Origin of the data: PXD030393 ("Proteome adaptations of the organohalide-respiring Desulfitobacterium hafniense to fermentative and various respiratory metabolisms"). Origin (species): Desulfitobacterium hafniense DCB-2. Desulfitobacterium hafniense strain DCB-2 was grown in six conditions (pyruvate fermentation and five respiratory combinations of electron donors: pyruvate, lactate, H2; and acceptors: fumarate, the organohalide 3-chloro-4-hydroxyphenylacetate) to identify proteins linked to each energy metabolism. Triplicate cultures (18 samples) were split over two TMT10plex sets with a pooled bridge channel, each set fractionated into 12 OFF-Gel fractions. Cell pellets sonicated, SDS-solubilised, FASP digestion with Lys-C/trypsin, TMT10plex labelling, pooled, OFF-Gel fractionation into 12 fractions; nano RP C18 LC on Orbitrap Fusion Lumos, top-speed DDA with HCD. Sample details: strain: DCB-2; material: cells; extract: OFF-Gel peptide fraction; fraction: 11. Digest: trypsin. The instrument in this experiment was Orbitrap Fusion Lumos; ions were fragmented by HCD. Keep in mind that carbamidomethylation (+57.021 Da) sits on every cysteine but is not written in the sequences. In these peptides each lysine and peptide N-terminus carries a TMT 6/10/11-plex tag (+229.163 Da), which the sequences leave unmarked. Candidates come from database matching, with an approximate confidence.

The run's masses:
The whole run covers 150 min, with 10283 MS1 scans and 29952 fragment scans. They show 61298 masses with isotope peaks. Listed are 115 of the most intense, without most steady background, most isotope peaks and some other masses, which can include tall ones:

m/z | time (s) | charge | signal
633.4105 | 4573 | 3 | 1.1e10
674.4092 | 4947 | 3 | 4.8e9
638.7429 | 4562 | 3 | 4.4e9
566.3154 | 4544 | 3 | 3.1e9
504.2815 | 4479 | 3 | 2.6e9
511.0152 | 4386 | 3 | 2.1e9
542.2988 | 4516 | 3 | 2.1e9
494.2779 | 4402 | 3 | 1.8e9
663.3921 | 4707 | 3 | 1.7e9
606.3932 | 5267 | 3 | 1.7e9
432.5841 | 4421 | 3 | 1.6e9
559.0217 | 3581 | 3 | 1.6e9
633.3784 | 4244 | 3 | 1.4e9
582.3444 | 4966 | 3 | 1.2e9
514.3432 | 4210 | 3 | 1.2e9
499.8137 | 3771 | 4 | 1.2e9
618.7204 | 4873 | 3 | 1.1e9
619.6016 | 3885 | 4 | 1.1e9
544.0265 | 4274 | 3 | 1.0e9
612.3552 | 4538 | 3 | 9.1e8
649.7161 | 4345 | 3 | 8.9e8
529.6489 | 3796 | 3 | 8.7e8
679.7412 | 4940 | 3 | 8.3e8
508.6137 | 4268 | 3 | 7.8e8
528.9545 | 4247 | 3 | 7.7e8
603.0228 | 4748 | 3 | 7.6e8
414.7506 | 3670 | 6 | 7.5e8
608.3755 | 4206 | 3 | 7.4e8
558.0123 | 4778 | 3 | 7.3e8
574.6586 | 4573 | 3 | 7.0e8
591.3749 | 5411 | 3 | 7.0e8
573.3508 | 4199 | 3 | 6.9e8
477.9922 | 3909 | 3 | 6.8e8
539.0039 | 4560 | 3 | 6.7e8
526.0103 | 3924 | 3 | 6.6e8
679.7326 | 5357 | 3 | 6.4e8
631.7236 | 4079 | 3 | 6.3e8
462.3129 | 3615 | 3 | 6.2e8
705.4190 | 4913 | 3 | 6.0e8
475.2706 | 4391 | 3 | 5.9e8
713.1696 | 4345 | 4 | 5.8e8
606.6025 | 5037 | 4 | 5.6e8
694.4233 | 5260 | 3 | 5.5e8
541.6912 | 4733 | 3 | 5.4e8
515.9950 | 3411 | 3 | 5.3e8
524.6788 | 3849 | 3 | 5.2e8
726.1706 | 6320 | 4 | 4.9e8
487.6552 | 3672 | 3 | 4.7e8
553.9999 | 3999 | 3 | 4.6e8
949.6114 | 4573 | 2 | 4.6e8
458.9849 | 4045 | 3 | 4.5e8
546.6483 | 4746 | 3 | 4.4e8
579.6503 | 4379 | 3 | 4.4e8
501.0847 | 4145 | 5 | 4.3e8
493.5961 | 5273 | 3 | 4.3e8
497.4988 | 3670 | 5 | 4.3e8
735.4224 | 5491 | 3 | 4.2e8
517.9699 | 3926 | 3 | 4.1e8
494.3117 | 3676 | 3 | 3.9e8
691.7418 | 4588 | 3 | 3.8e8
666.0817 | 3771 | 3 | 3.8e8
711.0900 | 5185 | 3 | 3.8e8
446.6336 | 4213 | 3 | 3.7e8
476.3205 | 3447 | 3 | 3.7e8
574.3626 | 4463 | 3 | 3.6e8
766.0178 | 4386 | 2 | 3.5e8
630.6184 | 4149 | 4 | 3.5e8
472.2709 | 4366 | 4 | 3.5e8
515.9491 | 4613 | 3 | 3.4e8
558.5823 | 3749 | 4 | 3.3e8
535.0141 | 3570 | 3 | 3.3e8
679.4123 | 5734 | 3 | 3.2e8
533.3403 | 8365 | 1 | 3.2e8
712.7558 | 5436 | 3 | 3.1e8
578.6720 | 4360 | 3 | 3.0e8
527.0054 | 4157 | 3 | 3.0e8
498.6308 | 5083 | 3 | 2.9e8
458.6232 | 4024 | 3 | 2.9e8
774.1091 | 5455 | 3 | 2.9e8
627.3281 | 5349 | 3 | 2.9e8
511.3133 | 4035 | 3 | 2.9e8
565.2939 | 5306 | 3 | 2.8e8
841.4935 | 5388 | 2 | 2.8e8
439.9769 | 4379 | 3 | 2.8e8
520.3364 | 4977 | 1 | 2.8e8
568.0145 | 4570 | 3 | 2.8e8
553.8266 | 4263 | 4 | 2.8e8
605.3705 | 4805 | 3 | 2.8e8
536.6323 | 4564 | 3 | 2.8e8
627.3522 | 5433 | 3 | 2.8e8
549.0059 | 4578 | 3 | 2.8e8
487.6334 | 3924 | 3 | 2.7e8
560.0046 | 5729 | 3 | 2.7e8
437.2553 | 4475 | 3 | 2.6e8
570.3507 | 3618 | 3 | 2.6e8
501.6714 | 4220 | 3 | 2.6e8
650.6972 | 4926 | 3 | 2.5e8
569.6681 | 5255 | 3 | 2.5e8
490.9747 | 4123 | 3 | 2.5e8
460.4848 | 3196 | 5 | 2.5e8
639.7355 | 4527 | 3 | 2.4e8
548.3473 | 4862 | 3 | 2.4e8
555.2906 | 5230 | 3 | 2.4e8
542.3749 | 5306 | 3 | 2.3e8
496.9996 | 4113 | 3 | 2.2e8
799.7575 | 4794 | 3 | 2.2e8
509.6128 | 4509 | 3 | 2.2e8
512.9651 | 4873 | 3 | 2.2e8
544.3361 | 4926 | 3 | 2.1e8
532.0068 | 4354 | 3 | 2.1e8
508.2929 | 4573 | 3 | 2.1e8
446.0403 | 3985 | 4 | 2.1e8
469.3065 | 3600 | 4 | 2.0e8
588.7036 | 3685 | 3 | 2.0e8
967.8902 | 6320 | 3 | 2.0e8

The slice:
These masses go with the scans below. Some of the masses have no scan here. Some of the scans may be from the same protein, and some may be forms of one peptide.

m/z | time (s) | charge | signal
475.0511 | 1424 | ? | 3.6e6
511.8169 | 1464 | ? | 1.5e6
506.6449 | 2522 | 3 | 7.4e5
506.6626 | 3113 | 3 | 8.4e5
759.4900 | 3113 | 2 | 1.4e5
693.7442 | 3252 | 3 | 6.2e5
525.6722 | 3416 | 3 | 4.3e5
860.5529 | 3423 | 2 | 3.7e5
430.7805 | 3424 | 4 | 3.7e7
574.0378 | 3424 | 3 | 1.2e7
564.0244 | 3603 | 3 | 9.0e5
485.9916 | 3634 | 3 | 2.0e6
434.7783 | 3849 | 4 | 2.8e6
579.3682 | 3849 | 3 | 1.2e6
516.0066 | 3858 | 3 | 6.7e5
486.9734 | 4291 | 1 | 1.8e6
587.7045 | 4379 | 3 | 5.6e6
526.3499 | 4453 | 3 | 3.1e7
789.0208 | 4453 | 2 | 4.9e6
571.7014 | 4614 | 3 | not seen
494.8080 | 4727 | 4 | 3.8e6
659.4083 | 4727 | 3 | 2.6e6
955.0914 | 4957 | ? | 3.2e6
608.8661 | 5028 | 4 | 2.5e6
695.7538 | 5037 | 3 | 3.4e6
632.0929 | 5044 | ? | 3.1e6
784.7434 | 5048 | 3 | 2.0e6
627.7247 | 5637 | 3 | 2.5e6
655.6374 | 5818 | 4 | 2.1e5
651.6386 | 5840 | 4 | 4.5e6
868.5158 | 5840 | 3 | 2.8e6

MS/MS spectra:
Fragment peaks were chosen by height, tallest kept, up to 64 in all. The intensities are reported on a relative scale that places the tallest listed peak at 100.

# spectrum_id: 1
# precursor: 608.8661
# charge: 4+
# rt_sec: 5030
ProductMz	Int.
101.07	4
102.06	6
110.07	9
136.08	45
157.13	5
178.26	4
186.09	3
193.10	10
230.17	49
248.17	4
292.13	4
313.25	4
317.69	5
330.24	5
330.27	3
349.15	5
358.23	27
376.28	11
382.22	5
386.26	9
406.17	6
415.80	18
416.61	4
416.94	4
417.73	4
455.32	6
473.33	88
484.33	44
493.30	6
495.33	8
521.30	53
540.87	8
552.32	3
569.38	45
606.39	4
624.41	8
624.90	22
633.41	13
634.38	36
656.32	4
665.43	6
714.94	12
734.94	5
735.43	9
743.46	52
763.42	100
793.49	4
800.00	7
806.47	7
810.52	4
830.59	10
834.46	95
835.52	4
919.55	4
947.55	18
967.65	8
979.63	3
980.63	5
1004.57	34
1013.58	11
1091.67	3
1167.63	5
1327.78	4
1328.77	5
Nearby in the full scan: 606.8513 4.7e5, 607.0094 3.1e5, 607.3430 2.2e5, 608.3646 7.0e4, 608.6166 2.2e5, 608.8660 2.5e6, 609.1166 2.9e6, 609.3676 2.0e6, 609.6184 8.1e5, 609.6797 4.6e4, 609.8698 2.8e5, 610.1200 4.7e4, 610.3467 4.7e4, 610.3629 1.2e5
Assignment: QYLEAIGYQGIHKPK
Confidence: almost certain
Fragment assignments:
imm(Q)	101.07
imm(E)	102.06
imm(H)	110.07
imm(Y)	136.08
internal-QG	186.09
intact tag	230.17
internal-YQ	292.13
a1	330.24
internal-GYQ	349.15
b1	358.23
y1	376.28
internal-GYQG	406.17
y3++	415.80
y2-H2O	455.32
y2	473.33
y4++	484.33
a2	493.30
internal-HK	495.33
b2	521.30
y5++	540.87
y6++	569.38
a3	606.39
y7-NH3++	624.90
y7++	633.41
b3	634.38
internal-GIHK	665.43
y8++	714.94
y9-NH3++	734.94
a4	735.43
y9++	743.46
b4	763.42
y10++	800.00
a5	806.47
y3	830.59
b5	834.46
y11++	835.52
a6	919.55
b6	947.55
y4	967.65
b7	1004.57
b8	1167.63

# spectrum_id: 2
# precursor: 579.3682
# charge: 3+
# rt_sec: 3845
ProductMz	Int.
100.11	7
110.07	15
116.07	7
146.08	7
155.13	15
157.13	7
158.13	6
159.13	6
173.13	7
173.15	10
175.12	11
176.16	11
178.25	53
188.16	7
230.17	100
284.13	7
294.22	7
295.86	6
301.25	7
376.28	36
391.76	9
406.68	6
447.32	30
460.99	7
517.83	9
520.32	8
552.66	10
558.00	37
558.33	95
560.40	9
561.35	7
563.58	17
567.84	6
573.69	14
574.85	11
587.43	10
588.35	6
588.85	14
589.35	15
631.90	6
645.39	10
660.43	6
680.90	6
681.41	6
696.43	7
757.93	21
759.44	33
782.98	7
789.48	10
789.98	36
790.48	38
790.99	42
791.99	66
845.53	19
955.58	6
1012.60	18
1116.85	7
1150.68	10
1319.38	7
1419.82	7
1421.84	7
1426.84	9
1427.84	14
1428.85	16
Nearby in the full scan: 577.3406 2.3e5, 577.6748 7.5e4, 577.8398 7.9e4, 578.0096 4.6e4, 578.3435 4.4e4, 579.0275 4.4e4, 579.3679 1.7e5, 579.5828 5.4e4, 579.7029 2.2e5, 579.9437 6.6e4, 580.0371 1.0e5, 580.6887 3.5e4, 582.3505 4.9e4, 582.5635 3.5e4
Assignment: KHGLEH(ox)LAK
Confidence: about even
Fragment assignments:
imm(H)	110.07
intact tag	230.17
b1++	294.22
y1	376.28
y2	447.32
y3	560.40
prec-NH3+++	573.69
b1	587.43
b6++	588.85
b6++ M+1	589.35
b7++	645.39
y4-NH3	696.43
y6	955.58
y7	1012.60

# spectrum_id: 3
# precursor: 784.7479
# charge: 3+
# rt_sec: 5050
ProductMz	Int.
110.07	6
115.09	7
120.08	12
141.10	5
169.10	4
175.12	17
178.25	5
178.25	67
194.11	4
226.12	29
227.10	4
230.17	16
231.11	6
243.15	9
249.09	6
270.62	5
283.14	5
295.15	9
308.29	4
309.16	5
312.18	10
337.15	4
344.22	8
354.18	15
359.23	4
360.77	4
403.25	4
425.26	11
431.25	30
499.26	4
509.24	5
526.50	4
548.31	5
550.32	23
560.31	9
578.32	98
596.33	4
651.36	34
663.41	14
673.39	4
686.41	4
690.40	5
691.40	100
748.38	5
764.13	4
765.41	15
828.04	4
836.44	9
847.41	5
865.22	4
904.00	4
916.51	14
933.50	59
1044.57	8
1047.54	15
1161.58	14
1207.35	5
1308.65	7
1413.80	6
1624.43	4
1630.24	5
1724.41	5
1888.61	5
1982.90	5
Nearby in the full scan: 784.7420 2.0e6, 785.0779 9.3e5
Assignment: NSFIPQQFNNPANPEIHR
Confidence: almost certain
Fragment assignments:
imm(H)	110.07
imm(F)	120.08
internal-PA-CO	141.10
internal-PA	169.10
y1	175.12
internal-PQ	226.12
internal-PE	227.10
intact tag	230.17
internal-NPA	283.14
y2-NH3	295.15
y2	312.18
b1	344.22
internal-PQQ	354.18
a2	403.25
y3	425.26
b2	431.25
internal-PANPE	509.24
a3	550.32
b3-H2O	560.31
b3	578.32
y5	651.36
a4	663.41
b4-H2O	673.39
b4	691.40
y6-NH3	748.38
y6	765.41
y7	836.44
b6	916.51
y8	933.50
b7	1044.57
y9	1047.54
y10	1161.58
y11	1308.65

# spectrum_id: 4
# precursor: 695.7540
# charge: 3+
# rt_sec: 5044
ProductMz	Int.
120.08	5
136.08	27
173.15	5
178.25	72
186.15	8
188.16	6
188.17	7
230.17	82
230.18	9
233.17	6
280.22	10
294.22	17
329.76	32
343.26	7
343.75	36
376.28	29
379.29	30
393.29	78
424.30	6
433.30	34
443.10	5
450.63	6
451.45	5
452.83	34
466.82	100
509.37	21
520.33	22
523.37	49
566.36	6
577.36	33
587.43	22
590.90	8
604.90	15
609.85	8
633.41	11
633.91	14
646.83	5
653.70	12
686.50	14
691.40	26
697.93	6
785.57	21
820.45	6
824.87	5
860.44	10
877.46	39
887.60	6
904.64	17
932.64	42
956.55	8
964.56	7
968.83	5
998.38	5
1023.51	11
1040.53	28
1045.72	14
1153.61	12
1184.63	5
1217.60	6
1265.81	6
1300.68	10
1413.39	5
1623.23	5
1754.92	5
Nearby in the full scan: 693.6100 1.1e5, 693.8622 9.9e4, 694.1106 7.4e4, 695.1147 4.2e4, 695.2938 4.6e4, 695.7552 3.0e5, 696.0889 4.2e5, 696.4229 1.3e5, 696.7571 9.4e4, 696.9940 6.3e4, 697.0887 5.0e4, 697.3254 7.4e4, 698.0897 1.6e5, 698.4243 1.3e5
Assignment: KVVFIYGENGSGK
Confidence: almost certain
Fragment assignments:
imm(F)	120.08
imm(Y)	136.08
intact tag	230.17
b1++	294.22
b2++	343.75
y1	376.28
b3++	393.29
y2	433.30
b4++	466.82
y3	520.33
b5++	523.37
y4	577.36
b1	587.43
b6++	604.90
b7++	633.41
b7++ M+1	633.91
b2	686.50
y5	691.40
b8++	697.93
b3	785.57
y6	820.45
y7-NH3	860.44
y7	877.46
a4	904.64
b4	932.64
y8-NH3	1023.51
y8	1040.53
b5	1045.72
y9	1153.61
b7	1265.81
y10	1300.68

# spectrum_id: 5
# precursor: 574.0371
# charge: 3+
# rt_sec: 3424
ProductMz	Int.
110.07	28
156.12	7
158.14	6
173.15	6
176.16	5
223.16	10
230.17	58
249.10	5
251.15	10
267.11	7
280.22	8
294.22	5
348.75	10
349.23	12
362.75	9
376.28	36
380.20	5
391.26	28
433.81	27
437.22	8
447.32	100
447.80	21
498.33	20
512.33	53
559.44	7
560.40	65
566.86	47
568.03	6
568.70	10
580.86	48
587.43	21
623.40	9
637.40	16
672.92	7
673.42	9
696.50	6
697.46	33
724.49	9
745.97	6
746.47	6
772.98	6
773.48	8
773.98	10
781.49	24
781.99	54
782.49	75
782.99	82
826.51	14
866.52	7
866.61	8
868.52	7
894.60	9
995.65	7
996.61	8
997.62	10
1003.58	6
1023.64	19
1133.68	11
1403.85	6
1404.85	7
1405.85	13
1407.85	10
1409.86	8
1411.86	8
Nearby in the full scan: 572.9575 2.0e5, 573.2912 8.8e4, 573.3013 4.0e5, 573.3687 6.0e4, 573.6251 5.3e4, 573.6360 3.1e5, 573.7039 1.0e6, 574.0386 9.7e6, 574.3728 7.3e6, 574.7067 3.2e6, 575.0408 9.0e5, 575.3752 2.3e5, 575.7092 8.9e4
Assignment: KHGLEHLAK
Confidence: almost certain
Fragment assignments:
imm(H)	110.07
internal-HL-CO	223.16
intact tag	230.17
internal-EH-H2O	249.10
internal-HL	251.15
internal-EH	267.11
b1++	294.22
y4++	349.23
b2++	362.75
y1	376.28
internal-LEH	380.20
b3++	391.26
internal-HGLE	437.22
y2	447.32
b4++	447.80
b5++	512.33
a1	559.44
y3	560.40
prec-H2O+++	568.03
b6++	580.86
b1	587.43
b7++	637.40
b8++	672.92
b8++ M+1	673.42
a2	696.50
y4	697.46
b2	724.49
y5	826.51
a4	866.61
b4	894.60
a5	995.65
y7	996.61
b5	1023.64
y8	1133.68

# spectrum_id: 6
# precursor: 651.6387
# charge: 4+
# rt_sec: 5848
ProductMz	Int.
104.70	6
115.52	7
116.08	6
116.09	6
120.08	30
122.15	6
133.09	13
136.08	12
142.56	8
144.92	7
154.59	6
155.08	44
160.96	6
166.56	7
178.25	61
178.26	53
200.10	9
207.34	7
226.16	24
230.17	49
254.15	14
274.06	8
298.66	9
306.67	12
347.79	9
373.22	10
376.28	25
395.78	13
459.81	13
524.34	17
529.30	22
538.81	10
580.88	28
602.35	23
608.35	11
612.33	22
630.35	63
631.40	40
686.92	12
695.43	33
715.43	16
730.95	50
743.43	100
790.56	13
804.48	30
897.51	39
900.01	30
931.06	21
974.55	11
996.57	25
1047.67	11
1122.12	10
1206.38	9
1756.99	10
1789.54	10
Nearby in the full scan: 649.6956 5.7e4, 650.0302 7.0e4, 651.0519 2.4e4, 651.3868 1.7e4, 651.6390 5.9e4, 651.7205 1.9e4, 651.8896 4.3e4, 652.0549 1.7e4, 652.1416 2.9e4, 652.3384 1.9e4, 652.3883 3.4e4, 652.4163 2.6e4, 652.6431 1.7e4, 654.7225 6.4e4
Assignment: NQGTLPGVFAQTLEQGKK
Confidence: almost certain
Fragment assignments:
imm(F)	120.08
internal-PG	155.08
internal-AQ	200.10
intact tag	230.17
internal-PGV	254.15
y1	376.28
y3++	395.78
y4++	459.81
y5++	524.34
b3	529.30
y6++	580.88
a4	602.35
b4-H2O	612.33
b4	630.35
y7++	631.40
y8-NH3++	686.92
y8++	695.43
a5	715.43
y9++	730.95
b5	743.43
y3	790.56
y10++	804.48
b7	897.51
y13++	931.06
b8	996.57
y5	1047.67

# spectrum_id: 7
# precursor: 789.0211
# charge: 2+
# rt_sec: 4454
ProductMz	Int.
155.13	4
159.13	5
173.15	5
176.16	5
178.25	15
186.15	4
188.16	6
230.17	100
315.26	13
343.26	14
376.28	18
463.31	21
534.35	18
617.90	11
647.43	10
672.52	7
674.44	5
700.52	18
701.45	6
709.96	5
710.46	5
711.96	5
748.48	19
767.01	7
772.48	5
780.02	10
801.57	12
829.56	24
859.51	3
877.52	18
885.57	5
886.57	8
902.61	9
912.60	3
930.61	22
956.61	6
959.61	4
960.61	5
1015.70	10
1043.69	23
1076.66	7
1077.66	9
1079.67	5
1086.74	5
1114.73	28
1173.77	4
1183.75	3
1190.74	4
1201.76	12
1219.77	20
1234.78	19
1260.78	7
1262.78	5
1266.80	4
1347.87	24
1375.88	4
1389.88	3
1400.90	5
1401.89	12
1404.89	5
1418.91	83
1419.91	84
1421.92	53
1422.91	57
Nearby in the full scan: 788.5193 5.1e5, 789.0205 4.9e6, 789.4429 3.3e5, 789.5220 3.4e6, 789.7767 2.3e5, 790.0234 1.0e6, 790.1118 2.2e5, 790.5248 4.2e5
Assignment: IKETLASK
Confidence: almost certain
Fragment assignments:
intact tag	230.17
a1	315.26
b1	343.26
y1	376.28
y2	463.31
y3	534.35
y7++	617.90
y4	647.43
a2	672.52
b2	700.52
internal-KETL	701.45
y5	748.48
prec-H2O++	780.02
a3	801.57
b3	829.56
y6-H2O	859.51
y6	877.52
a4	902.61
b4-H2O	912.60
b4	930.61
a5	1015.70
b5	1043.69
a6	1086.74
b6	1114.73
a7	1173.77
b7-H2O	1183.75
b7	1201.76
y7	1234.78

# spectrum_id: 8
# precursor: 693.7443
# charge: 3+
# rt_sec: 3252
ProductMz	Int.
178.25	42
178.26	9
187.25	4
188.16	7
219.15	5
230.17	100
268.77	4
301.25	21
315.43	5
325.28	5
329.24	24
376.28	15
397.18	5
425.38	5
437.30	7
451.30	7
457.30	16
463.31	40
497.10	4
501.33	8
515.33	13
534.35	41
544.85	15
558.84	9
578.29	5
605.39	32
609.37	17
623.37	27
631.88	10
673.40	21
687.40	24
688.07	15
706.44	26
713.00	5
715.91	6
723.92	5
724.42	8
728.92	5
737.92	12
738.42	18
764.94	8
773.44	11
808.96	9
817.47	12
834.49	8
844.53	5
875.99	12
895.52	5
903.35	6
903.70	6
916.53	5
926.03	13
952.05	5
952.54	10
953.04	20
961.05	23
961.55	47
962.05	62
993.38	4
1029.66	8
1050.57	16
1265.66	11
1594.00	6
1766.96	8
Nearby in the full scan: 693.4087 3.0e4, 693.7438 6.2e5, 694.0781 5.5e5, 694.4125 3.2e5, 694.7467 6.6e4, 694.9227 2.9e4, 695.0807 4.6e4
Assignment: VQKSQSEQTAASK
Confidence: almost certain
Fragment assignments:
intact tag	230.17
a1	301.25
b1	329.24
y1	376.28
b4++	451.30
b2	457.30
y2	463.31
b5++	515.33
y3	534.35
b6++	558.84
y4	605.39
b7++	623.37
b8++	687.40
prec-NH3+++	688.07
y5	706.44
b9-H2O++	728.92
b9++	737.92
b9++ M+1	738.42
b10++	773.44
b11++	808.96
y6-NH3	817.47
y6	834.49
y12++	875.99
b5	1029.66
y8	1050.57
y10	1265.66

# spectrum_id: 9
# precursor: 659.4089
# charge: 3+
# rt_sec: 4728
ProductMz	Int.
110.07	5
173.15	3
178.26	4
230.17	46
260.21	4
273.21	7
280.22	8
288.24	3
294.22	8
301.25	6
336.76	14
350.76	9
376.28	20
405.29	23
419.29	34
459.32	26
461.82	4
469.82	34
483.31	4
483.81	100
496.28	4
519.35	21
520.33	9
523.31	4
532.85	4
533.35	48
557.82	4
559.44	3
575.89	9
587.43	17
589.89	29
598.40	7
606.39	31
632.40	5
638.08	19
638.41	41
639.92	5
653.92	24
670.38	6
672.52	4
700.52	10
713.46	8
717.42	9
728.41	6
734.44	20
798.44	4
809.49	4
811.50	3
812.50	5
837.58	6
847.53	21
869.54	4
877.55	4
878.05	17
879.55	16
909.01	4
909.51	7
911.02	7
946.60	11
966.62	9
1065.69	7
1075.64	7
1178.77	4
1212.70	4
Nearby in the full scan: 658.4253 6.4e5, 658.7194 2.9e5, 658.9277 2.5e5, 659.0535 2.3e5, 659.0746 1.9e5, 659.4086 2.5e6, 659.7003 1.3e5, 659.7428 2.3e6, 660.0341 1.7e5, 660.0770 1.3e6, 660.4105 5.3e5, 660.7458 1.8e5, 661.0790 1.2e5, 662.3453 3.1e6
Assignment: KIHEVLQFM(ox)K
Confidence: almost certain
Fragment assignments:
imm(H)	110.07
intact tag	230.17
b1++	294.22
b2++	350.76
y1	376.28
b3++	419.29
y2-CH4SO	459.32
b4++	483.81
y2	523.31
b5++	533.35
a1	559.44
b1	587.43
b6++	589.89
y3-CH4SO	606.39
prec-CH4SO+++	638.08
prec-CH4SO+++ M+1	638.41
b7++	653.92
y3	670.38
a2	672.52
b2	700.52
y4-CH4SO	734.44
y4	798.44
b3	837.58
y5-CH4SO	847.53
y6-CH4SO	946.60
b4	966.62
b5	1065.69
y7-CH4SO	1075.64
b6	1178.77
y8-CH4SO	1212.70

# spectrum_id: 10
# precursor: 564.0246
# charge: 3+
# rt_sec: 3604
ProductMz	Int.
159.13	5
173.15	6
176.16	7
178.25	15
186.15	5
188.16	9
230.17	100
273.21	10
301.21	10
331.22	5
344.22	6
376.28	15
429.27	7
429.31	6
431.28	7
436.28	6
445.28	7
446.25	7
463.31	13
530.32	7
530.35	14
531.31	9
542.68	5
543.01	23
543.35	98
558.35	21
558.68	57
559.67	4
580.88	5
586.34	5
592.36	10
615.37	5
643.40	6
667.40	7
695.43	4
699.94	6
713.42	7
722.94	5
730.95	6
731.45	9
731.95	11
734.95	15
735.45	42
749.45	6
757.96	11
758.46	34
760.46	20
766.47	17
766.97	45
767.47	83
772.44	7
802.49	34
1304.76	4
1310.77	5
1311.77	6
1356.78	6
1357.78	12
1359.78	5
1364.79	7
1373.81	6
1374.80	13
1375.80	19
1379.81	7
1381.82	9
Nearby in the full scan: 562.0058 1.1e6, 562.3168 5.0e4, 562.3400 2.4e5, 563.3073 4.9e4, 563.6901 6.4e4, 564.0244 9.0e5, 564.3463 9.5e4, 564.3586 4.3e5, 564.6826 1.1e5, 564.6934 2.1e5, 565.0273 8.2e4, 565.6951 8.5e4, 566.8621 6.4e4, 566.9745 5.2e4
Compared with scan 6, this peptide measures about 913.47 Da lighter. The peaks in common include that scan's y1, y6++ and y8++.
Assignment: AQTLEQGKK
Confidence: more likely than not
Fragment assignments:
intact tag	230.17
a1	273.21
b1	301.21
y1	376.28
b2	429.27
b3	530.32
prec-NH3+++	558.35
y6++	580.88
b4	643.40
y8++	695.43
b5	772.44

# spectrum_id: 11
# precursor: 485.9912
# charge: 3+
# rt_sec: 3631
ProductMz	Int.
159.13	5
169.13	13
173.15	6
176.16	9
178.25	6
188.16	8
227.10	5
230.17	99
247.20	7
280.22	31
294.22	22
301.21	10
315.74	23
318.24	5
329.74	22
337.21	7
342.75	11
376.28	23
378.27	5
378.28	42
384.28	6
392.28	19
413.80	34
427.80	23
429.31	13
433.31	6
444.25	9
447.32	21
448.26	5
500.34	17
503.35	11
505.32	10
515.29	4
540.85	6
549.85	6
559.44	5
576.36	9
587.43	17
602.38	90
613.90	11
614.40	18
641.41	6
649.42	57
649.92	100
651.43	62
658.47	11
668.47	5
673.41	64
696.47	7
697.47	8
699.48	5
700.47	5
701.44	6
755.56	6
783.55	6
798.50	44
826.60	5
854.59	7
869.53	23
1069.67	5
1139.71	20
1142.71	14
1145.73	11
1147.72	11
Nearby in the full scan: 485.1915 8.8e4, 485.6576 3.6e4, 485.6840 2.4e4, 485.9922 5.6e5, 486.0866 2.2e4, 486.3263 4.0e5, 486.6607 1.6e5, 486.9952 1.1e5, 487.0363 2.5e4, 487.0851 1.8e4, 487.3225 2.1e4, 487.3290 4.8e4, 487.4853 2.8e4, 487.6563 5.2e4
Assignment: KPAPEVK
Confidence: less likely
Fragment assignments:
intact tag	230.17
b1++	294.22
b2++	342.75
y1	376.28
b3++	378.27
b6++	540.85
a1	559.44
b1	587.43
y4	701.44
y6	869.53

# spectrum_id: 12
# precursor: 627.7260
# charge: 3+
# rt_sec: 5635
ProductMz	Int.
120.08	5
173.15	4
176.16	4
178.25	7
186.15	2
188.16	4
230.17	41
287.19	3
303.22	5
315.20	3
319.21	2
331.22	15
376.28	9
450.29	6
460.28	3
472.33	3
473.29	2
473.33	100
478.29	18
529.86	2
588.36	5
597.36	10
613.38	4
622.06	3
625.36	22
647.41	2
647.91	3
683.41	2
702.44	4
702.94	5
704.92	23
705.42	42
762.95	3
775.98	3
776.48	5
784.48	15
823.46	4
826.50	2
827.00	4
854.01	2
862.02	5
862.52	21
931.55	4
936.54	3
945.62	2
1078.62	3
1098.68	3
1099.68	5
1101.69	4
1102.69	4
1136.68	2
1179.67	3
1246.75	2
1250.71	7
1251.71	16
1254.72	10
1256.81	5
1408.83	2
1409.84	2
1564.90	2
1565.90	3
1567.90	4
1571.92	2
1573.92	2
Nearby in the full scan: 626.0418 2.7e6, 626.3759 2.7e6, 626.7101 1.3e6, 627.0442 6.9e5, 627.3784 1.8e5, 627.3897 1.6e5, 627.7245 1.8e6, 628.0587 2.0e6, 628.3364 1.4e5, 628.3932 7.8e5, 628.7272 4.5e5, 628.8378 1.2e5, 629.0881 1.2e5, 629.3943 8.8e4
Assignment: TFFPTLKDPK
Confidence: almost certain
Fragment assignments:
imm(F)	120.08
intact tag	230.17
a1	303.22
b1	331.22
y1	376.28
a2	450.29
b2-H2O	460.28
internal-KD	473.29
y2	473.33
b2	478.29
y5++	529.86
y3	588.36
a3	597.36
prec-NH3+++	622.06
b3	625.36
b7++	647.41
y8++	702.44
y8++ M+1	702.94
b8++	704.92
y9++	775.98
y9++ M+1	776.48
internal-PTLKD	784.48
b5	823.46
b6	936.54
y4	945.62
y7	1256.81
b8	1408.83
b8 M+1	1409.84

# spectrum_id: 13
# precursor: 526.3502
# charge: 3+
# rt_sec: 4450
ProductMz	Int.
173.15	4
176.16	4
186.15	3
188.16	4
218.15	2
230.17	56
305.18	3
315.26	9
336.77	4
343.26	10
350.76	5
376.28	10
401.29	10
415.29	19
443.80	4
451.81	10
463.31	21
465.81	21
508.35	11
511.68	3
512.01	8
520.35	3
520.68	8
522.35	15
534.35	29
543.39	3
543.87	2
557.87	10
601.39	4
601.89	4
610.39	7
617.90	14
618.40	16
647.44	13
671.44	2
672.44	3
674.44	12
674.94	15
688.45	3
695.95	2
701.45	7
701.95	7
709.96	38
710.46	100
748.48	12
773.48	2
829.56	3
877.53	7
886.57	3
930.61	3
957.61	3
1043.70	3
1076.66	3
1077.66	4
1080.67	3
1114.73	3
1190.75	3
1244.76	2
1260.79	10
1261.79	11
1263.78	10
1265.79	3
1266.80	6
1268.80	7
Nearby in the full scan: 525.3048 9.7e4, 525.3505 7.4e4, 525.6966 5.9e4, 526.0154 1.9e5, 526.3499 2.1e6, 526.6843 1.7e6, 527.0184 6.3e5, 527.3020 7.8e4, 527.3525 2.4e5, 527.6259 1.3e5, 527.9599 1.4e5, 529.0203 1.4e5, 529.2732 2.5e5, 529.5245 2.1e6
The same neutral mass as scan 7, in a different charge state and at about the same time. Recurring here: scan 7's b6, y1, y2, y3, y4, y5, y6 and y7++.
Assignment: IKETLASK
Confidence: almost certain
Fragment assignments:
intact tag	230.17
a1	315.26
b1	343.26
b2++	350.76
y1	376.28
b3++	415.29
y2	463.31
b4++	465.81
prec-H2O+++	520.35
b5++	522.35
y3	534.35
b6++	557.87
b7++	601.39
b7++ M+1	601.89
y7++	617.90
y7++ M+1	618.40
y4	647.44
y5	748.48
b3	829.56
y6	877.53
b4	930.61
b5	1043.70
b6	1114.73

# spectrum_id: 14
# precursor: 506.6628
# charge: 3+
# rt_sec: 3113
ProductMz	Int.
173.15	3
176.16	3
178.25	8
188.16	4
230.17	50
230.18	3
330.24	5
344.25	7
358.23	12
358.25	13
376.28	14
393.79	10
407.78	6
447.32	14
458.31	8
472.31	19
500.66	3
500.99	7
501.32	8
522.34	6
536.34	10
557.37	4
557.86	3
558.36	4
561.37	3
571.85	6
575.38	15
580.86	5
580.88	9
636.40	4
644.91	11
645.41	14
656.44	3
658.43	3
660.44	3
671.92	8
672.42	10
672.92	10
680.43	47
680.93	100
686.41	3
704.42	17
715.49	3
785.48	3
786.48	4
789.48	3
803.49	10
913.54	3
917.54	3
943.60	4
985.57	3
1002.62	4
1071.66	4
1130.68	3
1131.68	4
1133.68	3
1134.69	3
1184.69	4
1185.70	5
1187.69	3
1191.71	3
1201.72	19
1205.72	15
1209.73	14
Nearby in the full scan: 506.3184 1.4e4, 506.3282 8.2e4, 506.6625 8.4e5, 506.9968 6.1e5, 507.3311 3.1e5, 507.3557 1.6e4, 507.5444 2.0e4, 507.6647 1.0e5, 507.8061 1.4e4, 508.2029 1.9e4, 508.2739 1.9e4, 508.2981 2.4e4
Assignment: QKVEQAK
Confidence: almost certain
Fragment assignments:
intact tag	230.17
a1	330.24
b1	358.23
b2++	358.25
y1	376.28
b3++	407.78
y2	447.32
b4++	472.31
prec-H2O+++	500.66
prec-NH3+++	500.99
prec-NH3+++ M+1	501.32
b5++	536.34
y3-H2O	557.37
b6++	571.85
y3	575.38
y6++	580.88
y4-H2O	686.41
y4	704.42
b2	715.49
y5-H2O	785.48
y5	803.49
b4	943.60
b5	1071.66

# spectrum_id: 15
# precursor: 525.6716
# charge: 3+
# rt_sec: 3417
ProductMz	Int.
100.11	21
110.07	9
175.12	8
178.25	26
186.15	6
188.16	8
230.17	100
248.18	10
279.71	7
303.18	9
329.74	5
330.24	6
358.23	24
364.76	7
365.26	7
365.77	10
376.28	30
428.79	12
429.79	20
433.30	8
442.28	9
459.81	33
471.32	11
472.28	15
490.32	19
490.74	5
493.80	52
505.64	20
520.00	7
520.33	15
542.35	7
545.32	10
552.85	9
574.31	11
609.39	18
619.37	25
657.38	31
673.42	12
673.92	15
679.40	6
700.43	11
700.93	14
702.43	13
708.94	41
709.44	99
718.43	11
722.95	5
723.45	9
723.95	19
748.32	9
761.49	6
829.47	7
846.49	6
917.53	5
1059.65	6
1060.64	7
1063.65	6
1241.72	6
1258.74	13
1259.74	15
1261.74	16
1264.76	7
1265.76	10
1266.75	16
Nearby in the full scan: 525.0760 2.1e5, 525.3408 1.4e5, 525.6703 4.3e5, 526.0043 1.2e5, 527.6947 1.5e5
Assignment: QLADQGKK
Confidence: highly likely
Fragment assignments:
intact tag	230.17
a1	330.24
b1	358.23
y1	376.28
y4++	459.81
b2	471.32
prec-NH3+++	520.00
b3	542.35
y6++	552.85
y7++	609.39
b4	657.38

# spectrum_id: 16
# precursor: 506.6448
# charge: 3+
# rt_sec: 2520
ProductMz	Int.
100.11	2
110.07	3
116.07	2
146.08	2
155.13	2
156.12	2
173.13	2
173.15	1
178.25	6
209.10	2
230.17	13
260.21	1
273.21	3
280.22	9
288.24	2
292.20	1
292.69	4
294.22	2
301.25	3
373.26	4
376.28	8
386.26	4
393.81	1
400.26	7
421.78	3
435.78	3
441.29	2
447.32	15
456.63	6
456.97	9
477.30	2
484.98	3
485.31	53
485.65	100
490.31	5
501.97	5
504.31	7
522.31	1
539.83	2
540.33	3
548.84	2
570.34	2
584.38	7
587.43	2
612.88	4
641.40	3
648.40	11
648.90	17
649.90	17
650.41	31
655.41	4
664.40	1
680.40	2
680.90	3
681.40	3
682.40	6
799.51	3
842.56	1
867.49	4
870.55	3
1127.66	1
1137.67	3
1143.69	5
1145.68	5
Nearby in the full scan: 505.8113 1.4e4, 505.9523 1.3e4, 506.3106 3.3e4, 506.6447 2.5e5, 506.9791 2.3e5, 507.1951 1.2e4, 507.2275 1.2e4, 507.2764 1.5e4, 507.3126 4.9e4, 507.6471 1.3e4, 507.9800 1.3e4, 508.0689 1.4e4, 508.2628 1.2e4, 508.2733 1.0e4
Assignment: KM(ox)EAHAK
Confidence: highly likely
Fragment assignments:
imm(H)	110.07
intact tag	230.17
y3++	292.69
b1++	294.22
y1	376.28
y2	447.32
prec-CH4SO+++	485.31
y3	584.38
b1	587.43
y4	655.41
b3-CH4SO	799.51
y6-CH4SO	867.49
b4-CH4SO	870.55

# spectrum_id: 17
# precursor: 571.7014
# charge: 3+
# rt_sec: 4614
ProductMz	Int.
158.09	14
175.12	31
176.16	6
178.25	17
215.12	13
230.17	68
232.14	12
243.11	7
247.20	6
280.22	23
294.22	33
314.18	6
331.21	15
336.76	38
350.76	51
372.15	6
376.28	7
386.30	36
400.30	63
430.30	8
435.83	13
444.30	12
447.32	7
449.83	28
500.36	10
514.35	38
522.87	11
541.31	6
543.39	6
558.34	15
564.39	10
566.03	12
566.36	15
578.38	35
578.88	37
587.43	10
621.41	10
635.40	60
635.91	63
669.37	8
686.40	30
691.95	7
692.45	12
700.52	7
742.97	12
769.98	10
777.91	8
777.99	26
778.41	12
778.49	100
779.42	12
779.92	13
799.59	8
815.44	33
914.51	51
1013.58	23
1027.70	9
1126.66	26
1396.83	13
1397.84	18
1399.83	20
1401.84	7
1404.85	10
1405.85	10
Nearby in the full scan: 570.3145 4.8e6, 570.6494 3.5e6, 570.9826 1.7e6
Assignment: KLVVEQNIVGR
Confidence: almost certain
Fragment assignments:
y1-NH3	158.09
y1	175.12
y2-NH3	215.12
intact tag	230.17
y2	232.14
internal-QN	243.11
b1++	294.22
y3-NH3	314.18
y3	331.21
b2++	350.76
internal-EQN	372.15
b3++	400.30
y4	444.30
b4++	449.83
b5++	514.35
y5-NH3	541.31
y5	558.34
prec-NH3+++	566.03
prec-NH3+++ M+1	566.36
b6++	578.38
b6++ M+1	578.88
b1	587.43
b7++	635.40
b7++ M+1	635.91
y6-NH3	669.37
y6	686.40
b8++	691.95
b2	700.52
b3	799.59
y7	815.44
y8	914.51
y9	1013.58
b5	1027.70
y10	1126.66

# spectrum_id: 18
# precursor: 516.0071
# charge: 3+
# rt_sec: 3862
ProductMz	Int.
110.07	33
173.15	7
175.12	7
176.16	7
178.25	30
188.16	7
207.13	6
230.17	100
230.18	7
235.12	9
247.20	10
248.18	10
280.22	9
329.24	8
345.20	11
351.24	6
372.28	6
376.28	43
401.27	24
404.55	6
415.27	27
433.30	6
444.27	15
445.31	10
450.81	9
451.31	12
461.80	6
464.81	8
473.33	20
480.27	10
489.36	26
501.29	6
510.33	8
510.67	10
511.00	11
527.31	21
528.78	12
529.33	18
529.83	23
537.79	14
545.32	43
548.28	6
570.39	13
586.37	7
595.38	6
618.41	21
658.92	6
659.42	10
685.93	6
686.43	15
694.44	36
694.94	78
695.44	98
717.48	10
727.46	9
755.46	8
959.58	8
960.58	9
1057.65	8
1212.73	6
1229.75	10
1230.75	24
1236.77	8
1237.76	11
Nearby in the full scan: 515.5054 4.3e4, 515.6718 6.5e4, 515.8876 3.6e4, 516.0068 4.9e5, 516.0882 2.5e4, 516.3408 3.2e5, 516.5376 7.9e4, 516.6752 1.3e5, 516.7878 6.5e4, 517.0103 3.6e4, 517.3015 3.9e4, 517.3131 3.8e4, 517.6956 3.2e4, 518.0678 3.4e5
Assignment: KNQVELK
Confidence: almost certain
Fragment assignments:
intact tag	230.17
b2++	351.24
y1	376.28
b3++	415.27
b4++	464.81
y2	489.36
prec-NH3+++	510.33
prec-NH3+++ M+1	510.67
prec-NH3+++ M+2	511.00
b5++	529.33
b5++ M+1	529.83
y3	618.41
y4	717.48
y6	959.58
y6 M+1	960.58
b5	1057.65

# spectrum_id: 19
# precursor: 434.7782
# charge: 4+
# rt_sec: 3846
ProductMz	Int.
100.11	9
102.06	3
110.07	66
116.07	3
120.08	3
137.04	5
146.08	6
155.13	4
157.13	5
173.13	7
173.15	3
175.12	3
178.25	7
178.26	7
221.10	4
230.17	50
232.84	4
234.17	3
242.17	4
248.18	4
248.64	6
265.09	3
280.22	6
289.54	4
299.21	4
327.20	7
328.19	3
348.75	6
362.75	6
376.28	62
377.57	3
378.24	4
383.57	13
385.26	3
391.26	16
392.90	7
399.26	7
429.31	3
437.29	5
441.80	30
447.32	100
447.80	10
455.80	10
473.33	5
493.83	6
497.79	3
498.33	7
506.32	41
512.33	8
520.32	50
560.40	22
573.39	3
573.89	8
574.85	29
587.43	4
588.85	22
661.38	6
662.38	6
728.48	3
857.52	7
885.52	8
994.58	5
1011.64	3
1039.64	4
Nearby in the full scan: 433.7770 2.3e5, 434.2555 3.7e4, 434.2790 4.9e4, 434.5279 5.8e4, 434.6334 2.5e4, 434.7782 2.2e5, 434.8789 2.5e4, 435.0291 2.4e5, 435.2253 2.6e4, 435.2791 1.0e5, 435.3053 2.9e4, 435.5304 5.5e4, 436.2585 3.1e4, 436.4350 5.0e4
Assignment: unidentified

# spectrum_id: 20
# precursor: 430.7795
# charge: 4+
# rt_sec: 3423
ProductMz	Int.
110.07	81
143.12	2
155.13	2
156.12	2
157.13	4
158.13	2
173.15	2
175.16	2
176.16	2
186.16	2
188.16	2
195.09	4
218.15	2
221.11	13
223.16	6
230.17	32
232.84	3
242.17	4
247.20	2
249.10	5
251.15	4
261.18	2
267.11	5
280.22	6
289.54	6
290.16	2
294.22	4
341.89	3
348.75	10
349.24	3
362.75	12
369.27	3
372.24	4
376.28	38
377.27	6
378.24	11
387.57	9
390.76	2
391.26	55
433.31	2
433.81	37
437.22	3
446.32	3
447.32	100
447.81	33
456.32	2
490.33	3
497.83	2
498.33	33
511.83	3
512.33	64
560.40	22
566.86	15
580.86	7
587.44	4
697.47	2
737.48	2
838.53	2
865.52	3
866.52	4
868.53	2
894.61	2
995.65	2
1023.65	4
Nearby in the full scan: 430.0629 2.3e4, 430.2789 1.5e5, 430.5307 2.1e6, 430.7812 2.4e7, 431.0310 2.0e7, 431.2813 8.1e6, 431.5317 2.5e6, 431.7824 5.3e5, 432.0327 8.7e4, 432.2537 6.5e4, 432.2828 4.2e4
The same neutral mass as scan 5, in a different charge state and at about the same time. Shared peaks include scan 5's b5, b5++, b6++, y1, y2, y3, y4 and y4++.
Assignment: KHGLEHLAK
Confidence: almost certain
Fragment assignments:
imm(H)	110.07
internal-HG	195.09
internal-HL-CO	223.16
intact tag	230.17
b2+++	242.17
internal-EH-H2O	249.10
internal-HL	251.15
b3+++	261.18
internal-EH	267.11
b1++	294.22
b5+++	341.89
y4++	349.24
b2++	362.75
y1	376.28
b6+++	387.57
b3++	391.26
internal-HGLE	437.22
y2	447.32
b4++	447.81
b5++	512.33
y3	560.40
b6++	580.86
b1	587.44
y4	697.47
b4	894.61
a5	995.65
b5	1023.65

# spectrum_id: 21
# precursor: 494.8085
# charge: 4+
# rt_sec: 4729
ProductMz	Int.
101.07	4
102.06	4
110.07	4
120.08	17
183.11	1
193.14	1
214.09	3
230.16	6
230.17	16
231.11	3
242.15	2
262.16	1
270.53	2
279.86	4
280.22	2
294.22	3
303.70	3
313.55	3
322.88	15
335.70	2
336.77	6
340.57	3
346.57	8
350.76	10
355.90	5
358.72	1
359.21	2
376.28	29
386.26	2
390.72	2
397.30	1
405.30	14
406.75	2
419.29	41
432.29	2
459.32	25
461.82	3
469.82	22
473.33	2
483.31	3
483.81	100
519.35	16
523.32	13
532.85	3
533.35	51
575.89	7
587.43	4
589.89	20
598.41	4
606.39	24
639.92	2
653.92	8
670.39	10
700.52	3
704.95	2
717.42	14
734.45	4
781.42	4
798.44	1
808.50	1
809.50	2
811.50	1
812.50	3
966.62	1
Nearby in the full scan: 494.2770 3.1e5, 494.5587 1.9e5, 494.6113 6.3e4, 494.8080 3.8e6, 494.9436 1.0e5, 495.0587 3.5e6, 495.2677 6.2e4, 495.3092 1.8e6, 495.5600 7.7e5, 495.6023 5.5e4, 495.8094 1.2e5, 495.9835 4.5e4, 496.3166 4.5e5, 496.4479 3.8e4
The same neutral mass as scan 9, in a different charge state and at about the same time. Recurring here: scan 9's b4++, b5++, b6++, b7++, y1, y2, y3 and y4.
Assignment: KIHEVLQFM(ox)K
Confidence: almost certain
Fragment assignments:
imm(Q)	101.07
imm(E)	102.06
imm(H)	110.07
imm(F)	120.08
y2-CH4SO++	230.16
intact tag	230.17
internal-LQ	242.15
y2++	262.16
b3+++	279.86
b1++	294.22
y3-CH4SO++	303.70
b4+++	322.88
y3++	335.70
b2++	350.76
b5+++	355.90
y1	376.28
b3++	419.29
y2-CH4SO	459.32
b4++	483.81
y2	523.32
b5++	533.35
b1	587.43
b6++	589.89
y3-CH4SO	606.39
b7++	653.92
y3	670.39
b2	700.52
y4-CH4SO	734.45
y4-NH3	781.42
y4	798.44
b4	966.62

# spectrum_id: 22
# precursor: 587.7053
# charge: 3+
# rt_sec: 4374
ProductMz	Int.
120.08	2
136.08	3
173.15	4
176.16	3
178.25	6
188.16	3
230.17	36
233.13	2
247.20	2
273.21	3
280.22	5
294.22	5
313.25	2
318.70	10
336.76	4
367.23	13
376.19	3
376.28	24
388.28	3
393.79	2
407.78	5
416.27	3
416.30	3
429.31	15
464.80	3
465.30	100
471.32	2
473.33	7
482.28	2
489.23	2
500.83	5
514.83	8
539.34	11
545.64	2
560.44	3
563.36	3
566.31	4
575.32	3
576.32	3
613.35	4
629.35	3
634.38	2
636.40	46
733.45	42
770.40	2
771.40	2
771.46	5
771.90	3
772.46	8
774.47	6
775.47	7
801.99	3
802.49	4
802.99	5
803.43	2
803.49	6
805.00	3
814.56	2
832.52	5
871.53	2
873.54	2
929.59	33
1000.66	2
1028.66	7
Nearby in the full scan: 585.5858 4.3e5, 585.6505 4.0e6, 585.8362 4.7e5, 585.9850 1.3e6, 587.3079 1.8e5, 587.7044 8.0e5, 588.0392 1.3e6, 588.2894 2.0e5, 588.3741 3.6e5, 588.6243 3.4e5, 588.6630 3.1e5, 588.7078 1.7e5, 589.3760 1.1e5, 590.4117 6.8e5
Assignment: KINDVPPYK
Confidence: almost certain
Fragment assignments:
imm(Y)	136.08
intact tag	230.17
b1++	294.22
y3++	318.70
y4++	367.23
y1	376.28
b3++	407.78
b4++	465.30
b5++	514.83
y2	539.34
b6++	563.36
y3	636.40
y4	733.45
b3	814.56
y5	832.52
b4	929.59
a5	1000.66
b5	1028.66

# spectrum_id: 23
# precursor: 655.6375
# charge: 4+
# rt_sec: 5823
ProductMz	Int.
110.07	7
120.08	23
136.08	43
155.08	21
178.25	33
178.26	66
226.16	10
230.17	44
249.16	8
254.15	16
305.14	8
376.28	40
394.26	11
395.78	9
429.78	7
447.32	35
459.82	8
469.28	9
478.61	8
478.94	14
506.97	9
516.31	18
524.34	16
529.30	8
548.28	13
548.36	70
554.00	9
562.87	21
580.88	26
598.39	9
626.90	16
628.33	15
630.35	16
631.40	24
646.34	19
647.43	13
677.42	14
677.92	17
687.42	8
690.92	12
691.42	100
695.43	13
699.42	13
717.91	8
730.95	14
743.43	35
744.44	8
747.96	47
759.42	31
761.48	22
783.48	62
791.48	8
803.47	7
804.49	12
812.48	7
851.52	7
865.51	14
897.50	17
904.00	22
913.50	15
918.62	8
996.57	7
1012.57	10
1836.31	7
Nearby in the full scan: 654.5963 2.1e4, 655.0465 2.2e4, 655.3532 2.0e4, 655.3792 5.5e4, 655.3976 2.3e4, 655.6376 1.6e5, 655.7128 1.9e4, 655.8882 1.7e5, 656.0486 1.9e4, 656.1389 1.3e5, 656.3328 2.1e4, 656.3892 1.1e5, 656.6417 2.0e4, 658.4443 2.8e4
Relative to scan 6, this peptide measures about 16.00 Da heavier. The peaks in common include that scan's y3++, y4++, y5++, y6++, y7++, y8++, y9++ and y10++. Moved by the same mass: that scan's b7 to 913.50, b8 to 1012.57.
Assignment: NQGTLP(ox)GVFAQTLEQGKK
Confidence: about even
Fragment assignments:
imm(F)	120.08
intact tag	230.17
y1	376.28
y3++	395.78
y4++	459.82
y5++	524.34
b3	529.30
y6++	580.88
b4	630.35
y7++	631.40
y8++	695.43
y9++	730.95
b5	743.43
y10++	804.49
b7	913.50
y4	918.62
b8	1012.57

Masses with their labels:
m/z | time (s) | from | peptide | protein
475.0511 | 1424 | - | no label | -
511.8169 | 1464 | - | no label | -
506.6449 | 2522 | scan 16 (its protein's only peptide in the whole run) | KM(ox)EAHAK | Molecular chaperone Hsp90 (B8FTE7) (rests on one peptide)
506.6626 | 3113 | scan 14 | QKVEQAK | Band 7 protein (B8FWZ2)
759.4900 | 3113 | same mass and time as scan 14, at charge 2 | QKVEQAK | Band 7 protein (B8FWZ2)
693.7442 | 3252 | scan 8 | VQKSQSEQTAASK | Band 7 protein (B8FWZ2)
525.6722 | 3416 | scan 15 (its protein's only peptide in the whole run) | QLADQGKK | Metalloenzyme domain protein (B8G0M7) (rests on one peptide)
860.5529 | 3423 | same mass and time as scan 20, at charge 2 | KHGLEHLAK | Methylenetetrahydrofolate reductase (B8FY41)
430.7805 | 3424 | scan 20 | KHGLEHLAK | Methylenetetrahydrofolate reductase (B8FY41)
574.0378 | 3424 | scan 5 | KHGLEHLAK | Methylenetetrahydrofolate reductase (B8FY41)
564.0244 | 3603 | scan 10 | AQTLEQGKK (uncertain) | carA, if the peptide is right
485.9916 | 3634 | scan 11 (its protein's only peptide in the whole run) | KPAPEVK (only a guess) | Na+/H+ antiporter NhaC (B8FPV7), if the peptide is right (rests on one peptide)
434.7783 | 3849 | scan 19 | no label | -
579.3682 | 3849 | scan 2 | KHGLEH(ox)LAK (uncertain) | Methylenetetrahydrofolate reductase (B8FY41), if the peptide is right
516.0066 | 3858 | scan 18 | KNQVELK | ATPase AAA-type core domain-containing protein (B8FXS6)
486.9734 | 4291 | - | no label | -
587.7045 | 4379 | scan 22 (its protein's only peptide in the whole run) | KINDVPPYK | potA (rests on one peptide)
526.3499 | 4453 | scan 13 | IKETLASK | Band 7 protein (B8FWZ2)
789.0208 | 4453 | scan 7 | IKETLASK | Band 7 protein (B8FWZ2)
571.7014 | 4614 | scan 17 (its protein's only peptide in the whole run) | KLVVEQNIVGR | ddl (rests on one peptide)
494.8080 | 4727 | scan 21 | KIHEVLQFM(ox)K | Methylenetetrahydrofolate reductase (B8FY41)
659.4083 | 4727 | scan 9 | KIHEVLQFM(ox)K | Methylenetetrahydrofolate reductase (B8FY41)
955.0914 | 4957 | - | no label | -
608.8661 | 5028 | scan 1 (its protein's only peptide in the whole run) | QYLEAIGYQGIHKPK | UvrABC system protein A (B8FST5) (rests on one peptide)
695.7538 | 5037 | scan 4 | KVVFIYGENGSGK | ATPase AAA-type core domain-containing protein (B8FXS6)
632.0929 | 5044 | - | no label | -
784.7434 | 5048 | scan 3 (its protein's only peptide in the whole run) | NSFIPQQFNNPANPEIHR | cysteine synthase (B8G0Z3) (rests on one peptide)
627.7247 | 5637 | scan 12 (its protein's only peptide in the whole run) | TFFPTLKDPK | isochorismate synthase (B8FTY7) (rests on one peptide)
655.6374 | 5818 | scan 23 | NQGTLP(ox)GVFAQTLEQGKK (uncertain) | carA, if the peptide is right
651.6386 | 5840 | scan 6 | NQGTLPGVFAQTLEQGKK | carA
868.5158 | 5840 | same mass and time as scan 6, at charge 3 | NQGTLPGVFAQTLEQGKK | carA

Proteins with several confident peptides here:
- Scans 4 and 18: 2 peptides of ATPase AAA-type core domain-containing protein (Dhaf_4680, B8FXS6). These scans cover residues 29-41 and 59-65 of its 458 residues.
- Scans 5, 9, 20 and 21: 2 peptides of Methylenetetrahydrofolate reductase (Dhaf_0077, B8FY41). These scans cover residues 206-215 and 395-403 of its 523 residues. Scan 2 may belong here too.
- Scans 7, 8, 13 and 14: 3 peptides of Band 7 protein (Dhaf_0815, B8FWZ2). These scans cover residues 80-92, 159-166 and 218-224 of its 278 residues.